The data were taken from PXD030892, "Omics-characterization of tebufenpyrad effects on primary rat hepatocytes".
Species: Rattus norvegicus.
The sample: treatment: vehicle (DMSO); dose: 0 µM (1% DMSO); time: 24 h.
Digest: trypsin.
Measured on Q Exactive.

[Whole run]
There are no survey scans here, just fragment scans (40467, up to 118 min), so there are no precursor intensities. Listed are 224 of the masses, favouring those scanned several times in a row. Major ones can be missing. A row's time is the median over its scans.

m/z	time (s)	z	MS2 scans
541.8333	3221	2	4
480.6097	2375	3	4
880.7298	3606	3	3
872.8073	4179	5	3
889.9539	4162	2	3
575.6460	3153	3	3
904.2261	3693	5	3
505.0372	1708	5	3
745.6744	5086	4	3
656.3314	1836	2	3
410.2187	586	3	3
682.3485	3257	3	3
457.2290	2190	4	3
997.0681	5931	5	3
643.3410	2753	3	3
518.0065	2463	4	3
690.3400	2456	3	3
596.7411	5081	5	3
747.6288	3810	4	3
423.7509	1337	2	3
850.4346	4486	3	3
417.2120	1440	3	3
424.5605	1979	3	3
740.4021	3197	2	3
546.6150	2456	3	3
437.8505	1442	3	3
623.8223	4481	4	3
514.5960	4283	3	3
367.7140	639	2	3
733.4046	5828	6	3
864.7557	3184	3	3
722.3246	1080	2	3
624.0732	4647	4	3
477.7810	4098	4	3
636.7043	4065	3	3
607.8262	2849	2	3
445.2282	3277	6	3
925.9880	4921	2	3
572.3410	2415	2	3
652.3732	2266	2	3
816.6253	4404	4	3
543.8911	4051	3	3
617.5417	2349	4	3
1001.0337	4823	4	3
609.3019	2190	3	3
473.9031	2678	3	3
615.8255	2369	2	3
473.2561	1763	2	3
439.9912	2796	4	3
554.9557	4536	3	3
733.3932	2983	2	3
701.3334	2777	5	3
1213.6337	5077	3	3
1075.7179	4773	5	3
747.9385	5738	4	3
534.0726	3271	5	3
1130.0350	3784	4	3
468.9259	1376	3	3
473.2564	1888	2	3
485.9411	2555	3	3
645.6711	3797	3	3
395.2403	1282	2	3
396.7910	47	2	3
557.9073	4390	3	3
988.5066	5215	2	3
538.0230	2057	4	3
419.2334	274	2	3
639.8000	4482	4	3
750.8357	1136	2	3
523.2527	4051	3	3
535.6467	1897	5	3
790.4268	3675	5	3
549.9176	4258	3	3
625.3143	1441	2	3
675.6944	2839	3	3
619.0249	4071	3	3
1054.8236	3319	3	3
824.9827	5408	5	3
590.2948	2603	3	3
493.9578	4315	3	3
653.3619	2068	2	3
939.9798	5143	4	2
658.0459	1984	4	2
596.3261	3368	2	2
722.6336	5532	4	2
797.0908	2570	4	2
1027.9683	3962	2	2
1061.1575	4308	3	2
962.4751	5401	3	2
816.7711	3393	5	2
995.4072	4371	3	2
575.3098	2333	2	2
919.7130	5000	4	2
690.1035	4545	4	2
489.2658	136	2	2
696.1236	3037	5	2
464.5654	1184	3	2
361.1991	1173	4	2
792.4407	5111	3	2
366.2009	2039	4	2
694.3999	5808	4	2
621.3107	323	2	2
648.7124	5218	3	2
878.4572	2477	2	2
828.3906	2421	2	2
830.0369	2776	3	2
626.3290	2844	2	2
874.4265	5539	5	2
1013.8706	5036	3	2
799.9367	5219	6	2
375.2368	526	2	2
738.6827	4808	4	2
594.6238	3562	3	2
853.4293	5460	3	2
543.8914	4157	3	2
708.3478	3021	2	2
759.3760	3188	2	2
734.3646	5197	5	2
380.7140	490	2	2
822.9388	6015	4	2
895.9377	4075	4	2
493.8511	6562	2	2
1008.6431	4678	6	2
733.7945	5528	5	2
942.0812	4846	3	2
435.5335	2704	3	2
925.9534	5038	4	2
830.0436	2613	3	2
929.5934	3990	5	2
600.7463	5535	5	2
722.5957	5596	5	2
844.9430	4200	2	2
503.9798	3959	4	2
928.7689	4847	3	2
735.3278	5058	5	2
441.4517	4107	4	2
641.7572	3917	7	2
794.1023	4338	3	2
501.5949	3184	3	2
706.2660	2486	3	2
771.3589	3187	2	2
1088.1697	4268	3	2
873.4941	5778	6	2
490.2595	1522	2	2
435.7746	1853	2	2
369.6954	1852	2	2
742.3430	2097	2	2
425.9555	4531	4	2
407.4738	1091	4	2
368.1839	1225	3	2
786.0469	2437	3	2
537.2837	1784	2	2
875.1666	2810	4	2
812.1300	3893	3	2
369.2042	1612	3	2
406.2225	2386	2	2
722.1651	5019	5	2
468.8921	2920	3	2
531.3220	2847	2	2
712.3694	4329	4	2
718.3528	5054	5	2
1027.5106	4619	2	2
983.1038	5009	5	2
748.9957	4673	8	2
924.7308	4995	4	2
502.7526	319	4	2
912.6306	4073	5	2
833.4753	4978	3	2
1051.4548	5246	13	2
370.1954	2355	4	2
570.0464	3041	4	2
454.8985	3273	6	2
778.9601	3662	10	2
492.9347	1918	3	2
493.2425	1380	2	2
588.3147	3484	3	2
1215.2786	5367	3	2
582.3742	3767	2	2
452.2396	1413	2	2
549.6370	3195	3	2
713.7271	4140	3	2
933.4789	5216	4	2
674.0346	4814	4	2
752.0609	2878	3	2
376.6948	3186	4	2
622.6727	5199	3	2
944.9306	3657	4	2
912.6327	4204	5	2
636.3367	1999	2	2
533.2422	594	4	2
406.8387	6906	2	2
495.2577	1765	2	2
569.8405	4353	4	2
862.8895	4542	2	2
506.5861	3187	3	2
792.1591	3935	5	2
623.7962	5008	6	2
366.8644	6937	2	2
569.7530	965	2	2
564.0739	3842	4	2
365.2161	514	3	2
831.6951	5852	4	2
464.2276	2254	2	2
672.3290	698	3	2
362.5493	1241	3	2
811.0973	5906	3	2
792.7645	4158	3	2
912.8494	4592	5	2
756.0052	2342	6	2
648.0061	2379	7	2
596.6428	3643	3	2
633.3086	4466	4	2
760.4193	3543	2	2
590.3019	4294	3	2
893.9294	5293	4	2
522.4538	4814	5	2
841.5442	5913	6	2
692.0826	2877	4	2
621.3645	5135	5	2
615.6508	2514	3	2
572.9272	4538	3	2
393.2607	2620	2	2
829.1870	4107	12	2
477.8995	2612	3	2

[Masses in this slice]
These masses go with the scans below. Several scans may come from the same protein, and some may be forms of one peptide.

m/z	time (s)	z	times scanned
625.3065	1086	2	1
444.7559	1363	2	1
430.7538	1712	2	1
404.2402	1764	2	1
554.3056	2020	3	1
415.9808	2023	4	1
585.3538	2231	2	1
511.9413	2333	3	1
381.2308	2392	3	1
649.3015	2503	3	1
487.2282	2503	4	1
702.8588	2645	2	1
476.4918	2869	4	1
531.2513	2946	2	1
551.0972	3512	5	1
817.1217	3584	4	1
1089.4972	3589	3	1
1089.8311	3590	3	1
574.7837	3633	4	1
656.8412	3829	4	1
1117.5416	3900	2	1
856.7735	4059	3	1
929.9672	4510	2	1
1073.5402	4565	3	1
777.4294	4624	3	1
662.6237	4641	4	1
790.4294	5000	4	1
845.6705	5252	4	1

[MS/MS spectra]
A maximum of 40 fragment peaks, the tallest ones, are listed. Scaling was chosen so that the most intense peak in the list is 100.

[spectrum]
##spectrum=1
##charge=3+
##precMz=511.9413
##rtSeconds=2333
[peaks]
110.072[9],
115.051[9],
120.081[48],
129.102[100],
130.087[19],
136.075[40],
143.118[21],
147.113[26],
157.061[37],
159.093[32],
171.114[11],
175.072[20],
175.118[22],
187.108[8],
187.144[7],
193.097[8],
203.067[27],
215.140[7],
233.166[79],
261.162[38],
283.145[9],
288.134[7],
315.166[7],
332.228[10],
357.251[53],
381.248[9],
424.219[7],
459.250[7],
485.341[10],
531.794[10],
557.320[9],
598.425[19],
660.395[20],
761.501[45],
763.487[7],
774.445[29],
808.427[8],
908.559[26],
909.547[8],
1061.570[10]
Top candidate: SDVGITWNSLQGKK picked at isotope +1 90%
Peak assignments: y1-H2O (129.102), y1-NH3 (130.087), y1 (147.113), W immonium (159.093), a2 (175.072), b2 (203.067), int(NSL) (315.166), y3 (332.228), y6 (660.395), y7 (774.445), y9 (1061.570)

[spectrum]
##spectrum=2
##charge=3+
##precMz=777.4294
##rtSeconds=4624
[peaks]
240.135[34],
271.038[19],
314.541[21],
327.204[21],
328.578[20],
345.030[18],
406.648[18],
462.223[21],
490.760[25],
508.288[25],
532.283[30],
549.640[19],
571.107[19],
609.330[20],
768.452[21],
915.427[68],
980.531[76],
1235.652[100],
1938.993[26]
Top candidate: GTVLLADNVIVPGTPDFLAYVR 60%
Peak assignments: b3-H2O (240.135), int(NVI) (327.204), y8++ (490.760), y4 (508.288), y9-H2O++ (532.283), y11-H2O++ (609.330), y6 (768.452), y8 (980.531), y11 (1235.652)

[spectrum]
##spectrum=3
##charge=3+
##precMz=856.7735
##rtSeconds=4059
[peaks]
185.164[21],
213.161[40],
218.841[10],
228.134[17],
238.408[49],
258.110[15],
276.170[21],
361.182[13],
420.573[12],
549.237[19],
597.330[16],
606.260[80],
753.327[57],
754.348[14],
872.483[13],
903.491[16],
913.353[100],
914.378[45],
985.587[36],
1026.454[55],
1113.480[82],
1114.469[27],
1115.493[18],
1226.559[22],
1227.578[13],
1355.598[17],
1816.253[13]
Top candidate: VLFKPGTIEVQELSLC(cam)FGGMADR picked at isotope +1 98%
Peak assignments: a2 (185.164), b2 (213.161), int(VQ) (228.134), int(FK) (276.170), y3 (361.182), y5 (549.237), y6 (606.260), y7 (753.327), y8 (913.353), b9 (985.587), y9 (1026.454), y10 (1113.480), y11 (1226.559), y12 (1355.598)

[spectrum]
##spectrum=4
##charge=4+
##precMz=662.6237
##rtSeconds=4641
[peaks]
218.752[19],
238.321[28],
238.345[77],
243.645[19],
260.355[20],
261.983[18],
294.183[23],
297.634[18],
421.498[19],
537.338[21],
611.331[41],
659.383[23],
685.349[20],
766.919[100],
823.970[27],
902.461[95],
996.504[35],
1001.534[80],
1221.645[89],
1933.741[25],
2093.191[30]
Top candidate: FREILQDVLPTLPKADDFFLLR picked at isotope +1 90%
Peak assignments: int(PTLPK) (537.338), y10++ (611.331), b5 (659.383), y13++ (766.919), b7 (902.461), y8 (996.504), b8 (1001.534), y10 (1221.645)

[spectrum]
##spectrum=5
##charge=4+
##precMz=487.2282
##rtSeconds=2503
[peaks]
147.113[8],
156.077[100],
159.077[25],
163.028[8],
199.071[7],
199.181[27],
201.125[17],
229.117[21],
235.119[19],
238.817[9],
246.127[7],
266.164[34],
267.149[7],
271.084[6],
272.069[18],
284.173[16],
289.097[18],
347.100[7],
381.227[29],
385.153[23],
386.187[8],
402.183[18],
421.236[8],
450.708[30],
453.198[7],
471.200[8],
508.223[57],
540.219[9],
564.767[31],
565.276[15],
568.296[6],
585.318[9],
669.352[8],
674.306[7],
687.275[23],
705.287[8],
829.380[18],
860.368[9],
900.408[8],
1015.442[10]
Top candidate: QC(cam)LSSELLDAC(cam)TFHKH 99%
Peak assignments: y1 (156.077), int(LS) (201.125), int(LD) (229.117), y2-H2O (266.164), y2-NH3 (267.149), b2-H2O (271.084), b2-NH3 (272.069), y2 (284.173), b2 (289.097), int(DAC(cam)) (347.100), b3-NH3 (385.153), b3 (402.183), y3 (421.236), y7++ (450.708), b4-H2O (471.200), y8++ (508.223), y9++ (564.767), y4 (568.296), y5 (669.352), b6-H2O (687.275), b6 (705.287), y6 (829.380), y7 (900.408), y8 (1015.442)

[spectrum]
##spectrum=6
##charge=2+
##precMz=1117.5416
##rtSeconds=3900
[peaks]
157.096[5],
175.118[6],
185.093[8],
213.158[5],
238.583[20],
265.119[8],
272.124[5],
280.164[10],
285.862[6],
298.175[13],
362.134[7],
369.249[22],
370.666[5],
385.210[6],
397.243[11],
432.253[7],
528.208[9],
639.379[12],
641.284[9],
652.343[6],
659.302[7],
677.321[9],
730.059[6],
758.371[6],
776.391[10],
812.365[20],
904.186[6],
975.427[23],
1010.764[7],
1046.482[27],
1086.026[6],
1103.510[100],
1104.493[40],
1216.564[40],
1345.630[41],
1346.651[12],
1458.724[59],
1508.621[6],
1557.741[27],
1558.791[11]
Top candidate: EYSPSLVLELGAYC(cam)GYSAVR 99%
Peak assignments: int(SP-CO) (157.096), y1 (175.118), int(SP) (185.093), a2 (265.119), int(SPS) (272.124), int(PSL-H2O) (280.164), int(PSL) (298.175), b3-H2O (362.134), int(SPSL) (385.210), y4 (432.253), int(PSLVLE) (639.379), y6 (652.343), b6-H2O (659.302), b6 (677.321), b7-H2O (758.371), b7 (776.391), y7 (812.365), y8 (975.427), y9 (1046.482), y10 (1103.510), y11 (1216.564), y12 (1345.630), y13 (1458.724)

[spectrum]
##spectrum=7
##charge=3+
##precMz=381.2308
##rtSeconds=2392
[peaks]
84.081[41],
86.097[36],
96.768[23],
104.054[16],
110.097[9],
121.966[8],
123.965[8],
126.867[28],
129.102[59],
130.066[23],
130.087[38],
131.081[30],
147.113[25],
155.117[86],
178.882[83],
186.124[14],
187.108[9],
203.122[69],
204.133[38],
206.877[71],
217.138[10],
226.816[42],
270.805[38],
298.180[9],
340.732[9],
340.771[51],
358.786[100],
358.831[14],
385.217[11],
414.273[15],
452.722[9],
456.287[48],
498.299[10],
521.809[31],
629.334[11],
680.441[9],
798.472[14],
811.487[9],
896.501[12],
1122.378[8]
Top candidate: VMLDRIPLGK 99%
Peak assignments: K-NH3 immonium (84.081), L/I immonium (86.097), M immonium (104.054), y1-H2O (129.102), y1-NH3 (130.087), y1 (147.113), y2-H2O (186.124), y2-NH3 (187.108), a2 (203.122), y2 (204.133), int(LDR) (385.217), y4 (414.273), y8++ (456.287), b9++ (498.299), y9++ (521.809), y7 (798.472)

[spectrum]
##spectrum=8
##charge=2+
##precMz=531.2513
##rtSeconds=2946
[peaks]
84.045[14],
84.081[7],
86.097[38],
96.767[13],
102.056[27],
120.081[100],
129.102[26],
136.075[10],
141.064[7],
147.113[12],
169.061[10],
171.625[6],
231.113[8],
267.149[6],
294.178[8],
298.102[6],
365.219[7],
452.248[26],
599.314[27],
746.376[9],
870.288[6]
Top candidate: EGEFFSAFK 99%
Peak assignments: E-H2O immonium (84.045), K-NH3 immonium (84.081), a1 (102.056), F immonium (120.081), y1-H2O (129.102), y1 (147.113), b2-H2O (169.061), y2 (294.178), b3-H2O (298.102), y3 (365.219), y4 (452.248), y5 (599.314), y6 (746.376)

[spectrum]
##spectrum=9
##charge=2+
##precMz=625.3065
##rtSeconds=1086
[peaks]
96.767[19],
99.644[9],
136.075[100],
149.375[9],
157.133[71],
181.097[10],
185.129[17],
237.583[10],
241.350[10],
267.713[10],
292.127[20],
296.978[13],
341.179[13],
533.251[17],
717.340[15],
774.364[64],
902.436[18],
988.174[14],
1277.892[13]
Top candidate: AIYQGPSSPDKS 90%
Peak assignments: Y immonium (136.075), a2 (157.133), b2 (185.129), int(YQ) (292.127), int(PDK) (341.179), y5 (533.251), y7 (717.340), y8 (774.364), y9 (902.436)

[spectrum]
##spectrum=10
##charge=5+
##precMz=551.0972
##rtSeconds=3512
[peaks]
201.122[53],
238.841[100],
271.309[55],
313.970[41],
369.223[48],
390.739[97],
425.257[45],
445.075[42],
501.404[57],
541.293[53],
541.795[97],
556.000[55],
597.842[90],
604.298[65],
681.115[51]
Top candidate: AHGVDKVVAC(cam)TSAFLLWDPSKVPPR picked at isotope +1 60%
Peak assignments: y3 (369.223), y7++ (390.739), y9++ (541.293), y9++ 13C (541.795), y10++ (597.842), b12-H2O++ (604.298)

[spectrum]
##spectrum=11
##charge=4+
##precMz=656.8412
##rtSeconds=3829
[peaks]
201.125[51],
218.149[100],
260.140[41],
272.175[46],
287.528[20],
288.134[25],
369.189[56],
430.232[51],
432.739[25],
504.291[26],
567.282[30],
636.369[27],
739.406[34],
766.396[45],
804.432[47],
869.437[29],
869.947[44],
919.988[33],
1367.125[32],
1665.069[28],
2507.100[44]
Top candidate: VTWIQASTMEELLDLKAQHPDAK 90%
Peak assignments: b2 (201.125), y2 (218.149), int(TW-CO) (260.140), int(TW) (288.134), b3-H2O (369.189), y4 (430.232), y9++ (504.291), y5 (567.282), y13++ (739.406), y7 (766.396), y15++ (869.437)

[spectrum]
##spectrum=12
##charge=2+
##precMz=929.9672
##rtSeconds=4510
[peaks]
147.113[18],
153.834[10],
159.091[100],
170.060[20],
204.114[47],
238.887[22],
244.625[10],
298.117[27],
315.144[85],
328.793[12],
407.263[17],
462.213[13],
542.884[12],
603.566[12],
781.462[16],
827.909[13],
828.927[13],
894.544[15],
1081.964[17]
Top candidate: WQFASDGGDIGFGIFLK picked at isotope +1 90%
Peak assignments: y1 (147.113), W immonium (159.091), b2-NH3 (298.117), b2 (315.144), y3 (407.263), b3 (462.213), y7 (781.462), y16-NH3++ (827.909), y8 (894.544)

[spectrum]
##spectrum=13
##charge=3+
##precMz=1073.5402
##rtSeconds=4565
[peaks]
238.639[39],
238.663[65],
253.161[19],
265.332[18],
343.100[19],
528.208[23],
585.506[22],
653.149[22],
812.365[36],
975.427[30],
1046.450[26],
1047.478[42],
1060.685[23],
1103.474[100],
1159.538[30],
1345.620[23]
Top candidate: GQIMDAVIREYSPSLVLELGAYC(cam)GYSAVR picked at isotope +1 60%
Peak assignments: b5-NH3 (528.208), y7 (812.365), y8 (975.427), y10 (1103.474), y12 (1345.620)

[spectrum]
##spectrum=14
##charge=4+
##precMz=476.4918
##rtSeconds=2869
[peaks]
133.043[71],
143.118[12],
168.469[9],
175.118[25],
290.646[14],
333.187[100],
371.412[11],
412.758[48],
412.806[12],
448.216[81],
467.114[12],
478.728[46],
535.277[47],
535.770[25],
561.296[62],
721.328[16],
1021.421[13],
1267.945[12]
Top candidate: GLKHEDFELLC(cam)LDGTR 90%
Peak assignments: C(cam) immonium (133.043), a2 (143.118), y1 (175.118), y3 (333.187), y4 (448.216), b8++ (478.728), b9++ (535.277), y5 (561.296), y6 (721.328)

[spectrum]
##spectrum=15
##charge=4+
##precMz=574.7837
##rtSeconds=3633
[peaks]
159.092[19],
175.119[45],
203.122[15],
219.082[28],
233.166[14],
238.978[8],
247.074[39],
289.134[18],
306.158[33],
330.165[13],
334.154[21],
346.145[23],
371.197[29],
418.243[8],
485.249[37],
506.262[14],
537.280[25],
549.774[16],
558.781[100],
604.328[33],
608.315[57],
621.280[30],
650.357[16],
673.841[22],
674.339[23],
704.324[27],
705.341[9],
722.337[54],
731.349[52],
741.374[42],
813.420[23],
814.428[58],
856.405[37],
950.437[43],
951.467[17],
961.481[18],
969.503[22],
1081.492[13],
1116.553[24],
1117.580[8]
Top candidate: KYDVDTLDMVFLDHWKDR 99%
Peak assignments: W immonium (159.092), y1 (175.119), int(DM-CO) (219.082), int(DM) (247.074), int(DTL) (330.165), int(DMV) (346.145), y5++ (371.197), y3 (418.243), y7++ (485.249), b4 (506.262), y8-H2O++ (549.774), y8++ (558.781), y4 (604.328), y9++ (608.315), b5 (621.280), y10++ (673.841), y10++ 13C (674.339), b6-H2O (704.324), b6 (722.337), y11++ (731.349), y5 (741.374), y6 (856.405), b8 (950.437), y7-H2O (951.467), y7 (969.503), b9 (1081.492), y8 (1116.553)

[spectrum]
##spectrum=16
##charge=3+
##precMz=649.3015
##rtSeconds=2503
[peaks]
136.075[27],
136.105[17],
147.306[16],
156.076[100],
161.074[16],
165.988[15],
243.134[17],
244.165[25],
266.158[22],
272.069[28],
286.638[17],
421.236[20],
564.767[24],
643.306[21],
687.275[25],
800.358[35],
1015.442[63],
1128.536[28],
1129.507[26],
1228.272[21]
Same neutral mass as scan 5, in a different charge state and at about the same time. Shared peaks include that scan's y1, y3, y8 and y9++.
Top candidate: QC(cam)LSSELLDAC(cam)TFHKH 90%
Peak assignments: y1 (156.076), int(EL) (243.134), b2-NH3 (272.069), y3 (421.236), y9++ (564.767), p-H2O+++ (643.306), b6-H2O (687.275), b7-H2O (800.358), y8 (1015.442), y9 (1128.536)

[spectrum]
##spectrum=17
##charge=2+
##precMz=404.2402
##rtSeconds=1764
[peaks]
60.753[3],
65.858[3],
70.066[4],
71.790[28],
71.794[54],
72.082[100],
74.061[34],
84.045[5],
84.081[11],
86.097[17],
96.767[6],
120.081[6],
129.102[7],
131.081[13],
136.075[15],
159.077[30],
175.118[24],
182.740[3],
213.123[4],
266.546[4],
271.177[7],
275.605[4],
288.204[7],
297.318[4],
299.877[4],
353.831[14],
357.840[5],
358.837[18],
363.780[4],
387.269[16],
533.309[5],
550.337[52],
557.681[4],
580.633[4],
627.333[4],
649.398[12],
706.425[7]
Top candidate: TGVYVLR 99%
Peak assignments: V immonium (72.082), a1 (74.061), L/I immonium (86.097), a2 (131.081), Y immonium (136.075), b2 (159.077), y1 (175.118), y2-NH3 (271.177), y2 (288.204), y3 (387.269), y4-NH3 (533.309), y4 (550.337), y5 (649.398), y6 (706.425)

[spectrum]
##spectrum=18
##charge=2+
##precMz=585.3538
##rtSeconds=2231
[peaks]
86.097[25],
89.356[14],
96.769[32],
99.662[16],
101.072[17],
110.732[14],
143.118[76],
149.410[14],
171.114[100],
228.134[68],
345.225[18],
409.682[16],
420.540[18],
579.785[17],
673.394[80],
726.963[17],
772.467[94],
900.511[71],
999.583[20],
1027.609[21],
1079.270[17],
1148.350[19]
Top candidate: AVVQVSQIVAR 99%
Peak assignments: L/I immonium (86.097), Q immonium (101.072), a2 (143.118), b2 (171.114), int(VQ) (228.134), y3 (345.225), y6 (673.394), y7 (772.467), y8 (900.511), y9 (999.583)

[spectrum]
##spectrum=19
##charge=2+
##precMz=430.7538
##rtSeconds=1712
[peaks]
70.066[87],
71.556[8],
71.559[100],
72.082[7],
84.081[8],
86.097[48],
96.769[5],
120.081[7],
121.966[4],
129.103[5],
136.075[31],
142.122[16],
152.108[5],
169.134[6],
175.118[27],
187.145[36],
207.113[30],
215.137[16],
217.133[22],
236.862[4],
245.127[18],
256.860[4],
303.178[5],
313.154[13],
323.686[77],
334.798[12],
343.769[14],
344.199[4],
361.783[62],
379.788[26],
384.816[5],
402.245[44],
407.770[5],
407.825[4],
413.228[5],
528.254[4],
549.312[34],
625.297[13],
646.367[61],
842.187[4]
Top candidate: LTPFVQR 98%
Peak assignments: P immonium (70.066), V immonium (72.082), L/I immonium (86.097), F immonium (120.081), y1 (175.118), a2 (187.145), b2 (215.137), int(PF-CO) (217.133), int(PF) (245.127), y2 (303.178), y5++ (323.686), y3 (402.245), y4 (549.312), y5 (646.367)

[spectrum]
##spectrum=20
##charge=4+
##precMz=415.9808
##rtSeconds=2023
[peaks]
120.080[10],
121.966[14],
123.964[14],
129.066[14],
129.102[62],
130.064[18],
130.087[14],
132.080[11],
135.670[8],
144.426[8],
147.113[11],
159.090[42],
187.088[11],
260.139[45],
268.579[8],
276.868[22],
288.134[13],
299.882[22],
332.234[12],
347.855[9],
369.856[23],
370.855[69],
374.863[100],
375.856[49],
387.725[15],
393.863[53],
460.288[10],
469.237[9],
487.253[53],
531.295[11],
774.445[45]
Top candidate: KSDVGITWNSLQGKK 90%
Peak assignments: y1-H2O (129.102), y1-NH3 (130.087), y1 (147.113), W immonium (159.090), y3 (332.234), y7++ (387.725), y4 (460.288), b5-H2O (469.237), b5 (487.253), y9++ (531.295), y7 (774.445)

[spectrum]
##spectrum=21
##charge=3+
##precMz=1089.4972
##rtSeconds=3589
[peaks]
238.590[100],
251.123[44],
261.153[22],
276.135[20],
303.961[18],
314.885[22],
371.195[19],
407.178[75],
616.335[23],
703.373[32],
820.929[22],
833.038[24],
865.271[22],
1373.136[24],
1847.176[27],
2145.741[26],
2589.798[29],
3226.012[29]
Top candidate: MFQMFESSHKDLLFSDDTEC(cam)LSNLQNK picked at isotope +2 60%
Peak assignments: a2 (251.123), y2 (261.153), b3 (407.178), y5 (616.335), y6 (703.373)

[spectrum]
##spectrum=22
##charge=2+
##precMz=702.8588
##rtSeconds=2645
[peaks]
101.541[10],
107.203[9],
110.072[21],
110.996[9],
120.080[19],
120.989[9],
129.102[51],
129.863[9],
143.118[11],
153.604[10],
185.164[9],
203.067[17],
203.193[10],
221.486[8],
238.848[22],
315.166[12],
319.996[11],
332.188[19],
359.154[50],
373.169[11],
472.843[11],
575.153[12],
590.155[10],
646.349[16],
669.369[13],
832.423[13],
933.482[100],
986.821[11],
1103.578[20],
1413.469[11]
Top candidate: SDVGITWNSLQGK 99%
Peak assignments: y1-H2O (129.102), b2 (203.067), y3-NH3 (315.166), y3 (332.188), b4 (359.154), y6 (646.349), y7 (832.423), y8 (933.482), y10 (1103.578)

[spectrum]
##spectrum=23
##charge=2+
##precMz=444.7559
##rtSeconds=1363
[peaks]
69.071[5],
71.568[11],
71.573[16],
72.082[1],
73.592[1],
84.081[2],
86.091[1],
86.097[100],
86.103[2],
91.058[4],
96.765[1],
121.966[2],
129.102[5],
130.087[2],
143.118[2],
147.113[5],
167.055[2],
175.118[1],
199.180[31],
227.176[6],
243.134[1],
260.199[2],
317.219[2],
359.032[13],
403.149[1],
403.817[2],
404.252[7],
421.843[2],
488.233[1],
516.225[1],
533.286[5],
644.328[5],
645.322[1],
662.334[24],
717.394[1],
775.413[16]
Top candidate: ILEESGLK 99%
Peak assignments: K-NH3 immonium (84.081), L/I immonium (86.097), y1-H2O (129.102), y1-NH3 (130.087), y1 (147.113), a2 (199.180), b2 (227.176), int(LE) (243.134), y2 (260.199), y3 (317.219), int(EESG) (403.149), y4 (404.252), y5 (533.286), y6-H2O (644.328), y6 (662.334), y7 (775.413)

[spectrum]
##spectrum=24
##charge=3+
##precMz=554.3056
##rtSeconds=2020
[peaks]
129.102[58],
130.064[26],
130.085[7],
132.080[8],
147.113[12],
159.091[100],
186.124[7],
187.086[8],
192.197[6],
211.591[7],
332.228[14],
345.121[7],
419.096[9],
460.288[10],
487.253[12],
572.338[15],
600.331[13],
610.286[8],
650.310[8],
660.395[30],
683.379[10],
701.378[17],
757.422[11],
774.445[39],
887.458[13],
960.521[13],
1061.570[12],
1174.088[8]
Same neutral mass as scan 20, at another charge and at about the same time. The peaks in common include scan 20's b5, y1, y3, y4 and y7.
Top candidate: KSDVGITWNSLQGKK 99%
Peak assignments: y1-H2O (129.102), y1-NH3 (130.085), y1 (147.113), W immonium (159.091), int(GK) (186.124), y3 (332.228), y4 (460.288), b5 (487.253), a6 (572.338), b6 (600.331), y6 (660.395), b7-H2O (683.379), b7 (701.378), y7-NH3 (757.422), y7 (774.445), b8 (887.458), y8 (960.521), y9 (1061.570)

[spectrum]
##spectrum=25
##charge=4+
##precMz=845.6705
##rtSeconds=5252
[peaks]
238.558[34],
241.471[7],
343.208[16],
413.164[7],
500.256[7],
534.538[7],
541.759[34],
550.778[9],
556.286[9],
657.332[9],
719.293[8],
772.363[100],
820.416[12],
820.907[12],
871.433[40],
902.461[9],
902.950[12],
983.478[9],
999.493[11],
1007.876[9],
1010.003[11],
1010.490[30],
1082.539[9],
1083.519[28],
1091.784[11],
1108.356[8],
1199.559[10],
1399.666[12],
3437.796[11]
Top candidate: RQAAETDVQTLFSQYLQSLTDYGKDLMEK picked at isotope +1 98%
Peak assignments: b9++ (500.256), b10-H2O++ (541.759), b10++ (550.778), b5 (556.286), b6 (657.332), b7 (772.363), y7 (820.416), y14++ (820.907), b8 (871.433), y15++ (902.461), y8 (983.478), b9 (999.493), y17++ (1010.003), b10-H2O (1082.539), y18++ (1083.519), y10 (1199.559), y12 (1399.666)

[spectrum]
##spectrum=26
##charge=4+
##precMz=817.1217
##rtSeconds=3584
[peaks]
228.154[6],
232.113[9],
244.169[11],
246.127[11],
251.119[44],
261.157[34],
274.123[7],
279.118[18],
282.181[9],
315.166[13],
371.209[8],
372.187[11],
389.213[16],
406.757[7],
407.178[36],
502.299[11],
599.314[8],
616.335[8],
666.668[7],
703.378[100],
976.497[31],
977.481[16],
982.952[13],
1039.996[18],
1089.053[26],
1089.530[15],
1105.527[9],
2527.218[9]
Top candidate: MFQMFESSHKDLLFSDDTEC(cam)LSNLQNK picked at isotope +1 90%
Peak assignments: int(C(cam)L-CO) (246.127), a2 (251.119), y2 (261.157), int(C(cam)L) (274.123), b2 (279.118), int(LSN) (315.166), y3-H2O (371.209), y3-NH3 (372.187), y3 (389.213), b3 (407.178), y4 (502.299), y5-NH3 (599.314), y5 (616.335), y6 (703.378), y8 (976.497), y9 (1105.527)

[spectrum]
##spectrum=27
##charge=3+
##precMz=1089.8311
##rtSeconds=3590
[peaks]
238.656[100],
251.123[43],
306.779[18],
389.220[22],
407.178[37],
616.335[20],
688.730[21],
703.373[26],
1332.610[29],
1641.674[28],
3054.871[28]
Top candidate: MFQMFESSHKDLLFSDDTEC(cam)LSNLQNK picked at isotope +3 60%
Peak assignments: a2 (251.123), y3 (389.220), b3 (407.178), y5 (616.335), y6 (703.373)

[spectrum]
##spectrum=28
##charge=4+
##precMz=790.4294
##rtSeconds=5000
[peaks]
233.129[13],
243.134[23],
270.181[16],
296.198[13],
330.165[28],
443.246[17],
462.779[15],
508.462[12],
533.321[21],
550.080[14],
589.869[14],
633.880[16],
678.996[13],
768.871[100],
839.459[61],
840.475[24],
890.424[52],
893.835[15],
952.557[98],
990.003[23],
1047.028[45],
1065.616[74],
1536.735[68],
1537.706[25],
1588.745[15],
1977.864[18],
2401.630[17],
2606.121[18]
Top candidate: TLLRPEEILLSIEIPYSKEGEFFSAFK picked at isotope +2 60%
Peak assignments: int(EI) (243.134), int(SIE) (330.165), b9++ (533.321), b10++ (589.869), y13++ (768.871), b7 (839.459), b8 (952.557), y17++ (990.003), b9 (1065.616), y13 (1536.735)

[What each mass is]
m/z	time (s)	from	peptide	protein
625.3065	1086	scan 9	AIYQGPSSPDKS	Comt
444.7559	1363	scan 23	ILEESGLK	Blvrb
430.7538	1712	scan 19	LTPFVQR	Apoa2
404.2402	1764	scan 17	TGVYVLR	Sec14l4
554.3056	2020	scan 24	KSDVGITWNSLQGKK	Inhca
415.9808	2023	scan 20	KSDVGITWNSLQGKK	Inhca
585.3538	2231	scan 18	AVVQVSQIVAR	Dcxr
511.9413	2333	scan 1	SDVGITWNSLQGKK picked at isotope +1	Inhca
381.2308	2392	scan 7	VMLDRIPLGK	Dcxr
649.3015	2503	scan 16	QC(cam)LSSELLDAC(cam)TFHKH	Inhca
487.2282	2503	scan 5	QC(cam)LSSELLDAC(cam)TFHKH	Inhca
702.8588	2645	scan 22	SDVGITWNSLQGK	Inhca
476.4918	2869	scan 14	GLKHEDFELLC(cam)LDGTR	Inhca
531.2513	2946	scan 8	EGEFFSAFK	Xdh
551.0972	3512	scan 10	AHGVDKVVAC(cam)TSAFLLWDPSKVPPR picked at isotope +1 (uncertain)	Blvrb, if the peptide is right
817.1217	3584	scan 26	MFQMFESSHKDLLFSDDTEC(cam)LSNLQNK picked at isotope +1	Inhca
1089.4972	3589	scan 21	MFQMFESSHKDLLFSDDTEC(cam)LSNLQNK picked at isotope +2 (uncertain)	Inhca, if the peptide is right
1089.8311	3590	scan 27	MFQMFESSHKDLLFSDDTEC(cam)LSNLQNK picked at isotope +3 (uncertain)	Inhca, if the peptide is right
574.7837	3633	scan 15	KYDVDTLDMVFLDHWKDR	Comt
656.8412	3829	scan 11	VTWIQASTMEELLDLKAQHPDAK	Xdh
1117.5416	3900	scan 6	EYSPSLVLELGAYC(cam)GYSAVR	Comt
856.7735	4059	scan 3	VLFKPGTIEVQELSLC(cam)FGGMADR picked at isotope +1	Xdh
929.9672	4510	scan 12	WQFASDGGDIGFGIFLK picked at isotope +1	Sec14l4
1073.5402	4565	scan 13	GQIMDAVIREYSPSLVLELGAYC(cam)GYSAVR picked at isotope +1 (uncertain)	Comt, if the peptide is right
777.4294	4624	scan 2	GTVLLADNVIVPGTPDFLAYVR (uncertain)	Comt, if the peptide is right
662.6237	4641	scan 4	FREILQDVLPTLPKADDFFLLR picked at isotope +1	Sec14l4
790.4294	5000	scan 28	TLLRPEEILLSIEIPYSKEGEFFSAFK picked at isotope +2 (uncertain)	Xdh, if the peptide is right
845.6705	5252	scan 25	RQAAETDVQTLFSQYLQSLTDYGKDLMEK picked at isotope +1	Apoa2

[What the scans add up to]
- Scans 1, 5, 14, 16, 20, 22, 24 and 26: 6 peptides of Inhibitor of carbonic anhydrase (Inhca, A0ABK0LXQ3). These scans cover residues 562-576, 683-698, 747-773 and 793-808 of its 808 residues. Scans 21 and 27 may belong here too.
- Scans 3, 8 and 11: 3 peptides of Xanthine dehydrogenase/oxidase (Xdh, P22985). These scans cover residues 233-255, 413-421 and 439-461 of its 1331 residues. Scan 28 may belong here too.
- Scans 4, 12 and 17: 3 peptides of SEC14-like lipid binding 4 (Sec14l4, D3ZUU8). These scans cover residues 19-40, 305-321 and 358-364 of its 412 residues.
- Scans 6, 9 and 15: 3 peptides of Catechol O-methyltransferase (Comt, P22734). These scans cover residues 99-118, 172-189 and 253-264 of its 264 residues. Scans 2 and 13 may belong here too.
- Scans 7 and 18: 2 peptides of L-xylulose reductase (Dcxr, Q920P0). These scans cover residues 110-120 and 199-208 of its 244 residues.
- Scans 19 and 25: 2 peptides of Apolipoprotein A-II (Apoa2, P04638). These scans cover residues 23-51 and 72-78 of its 102 residues.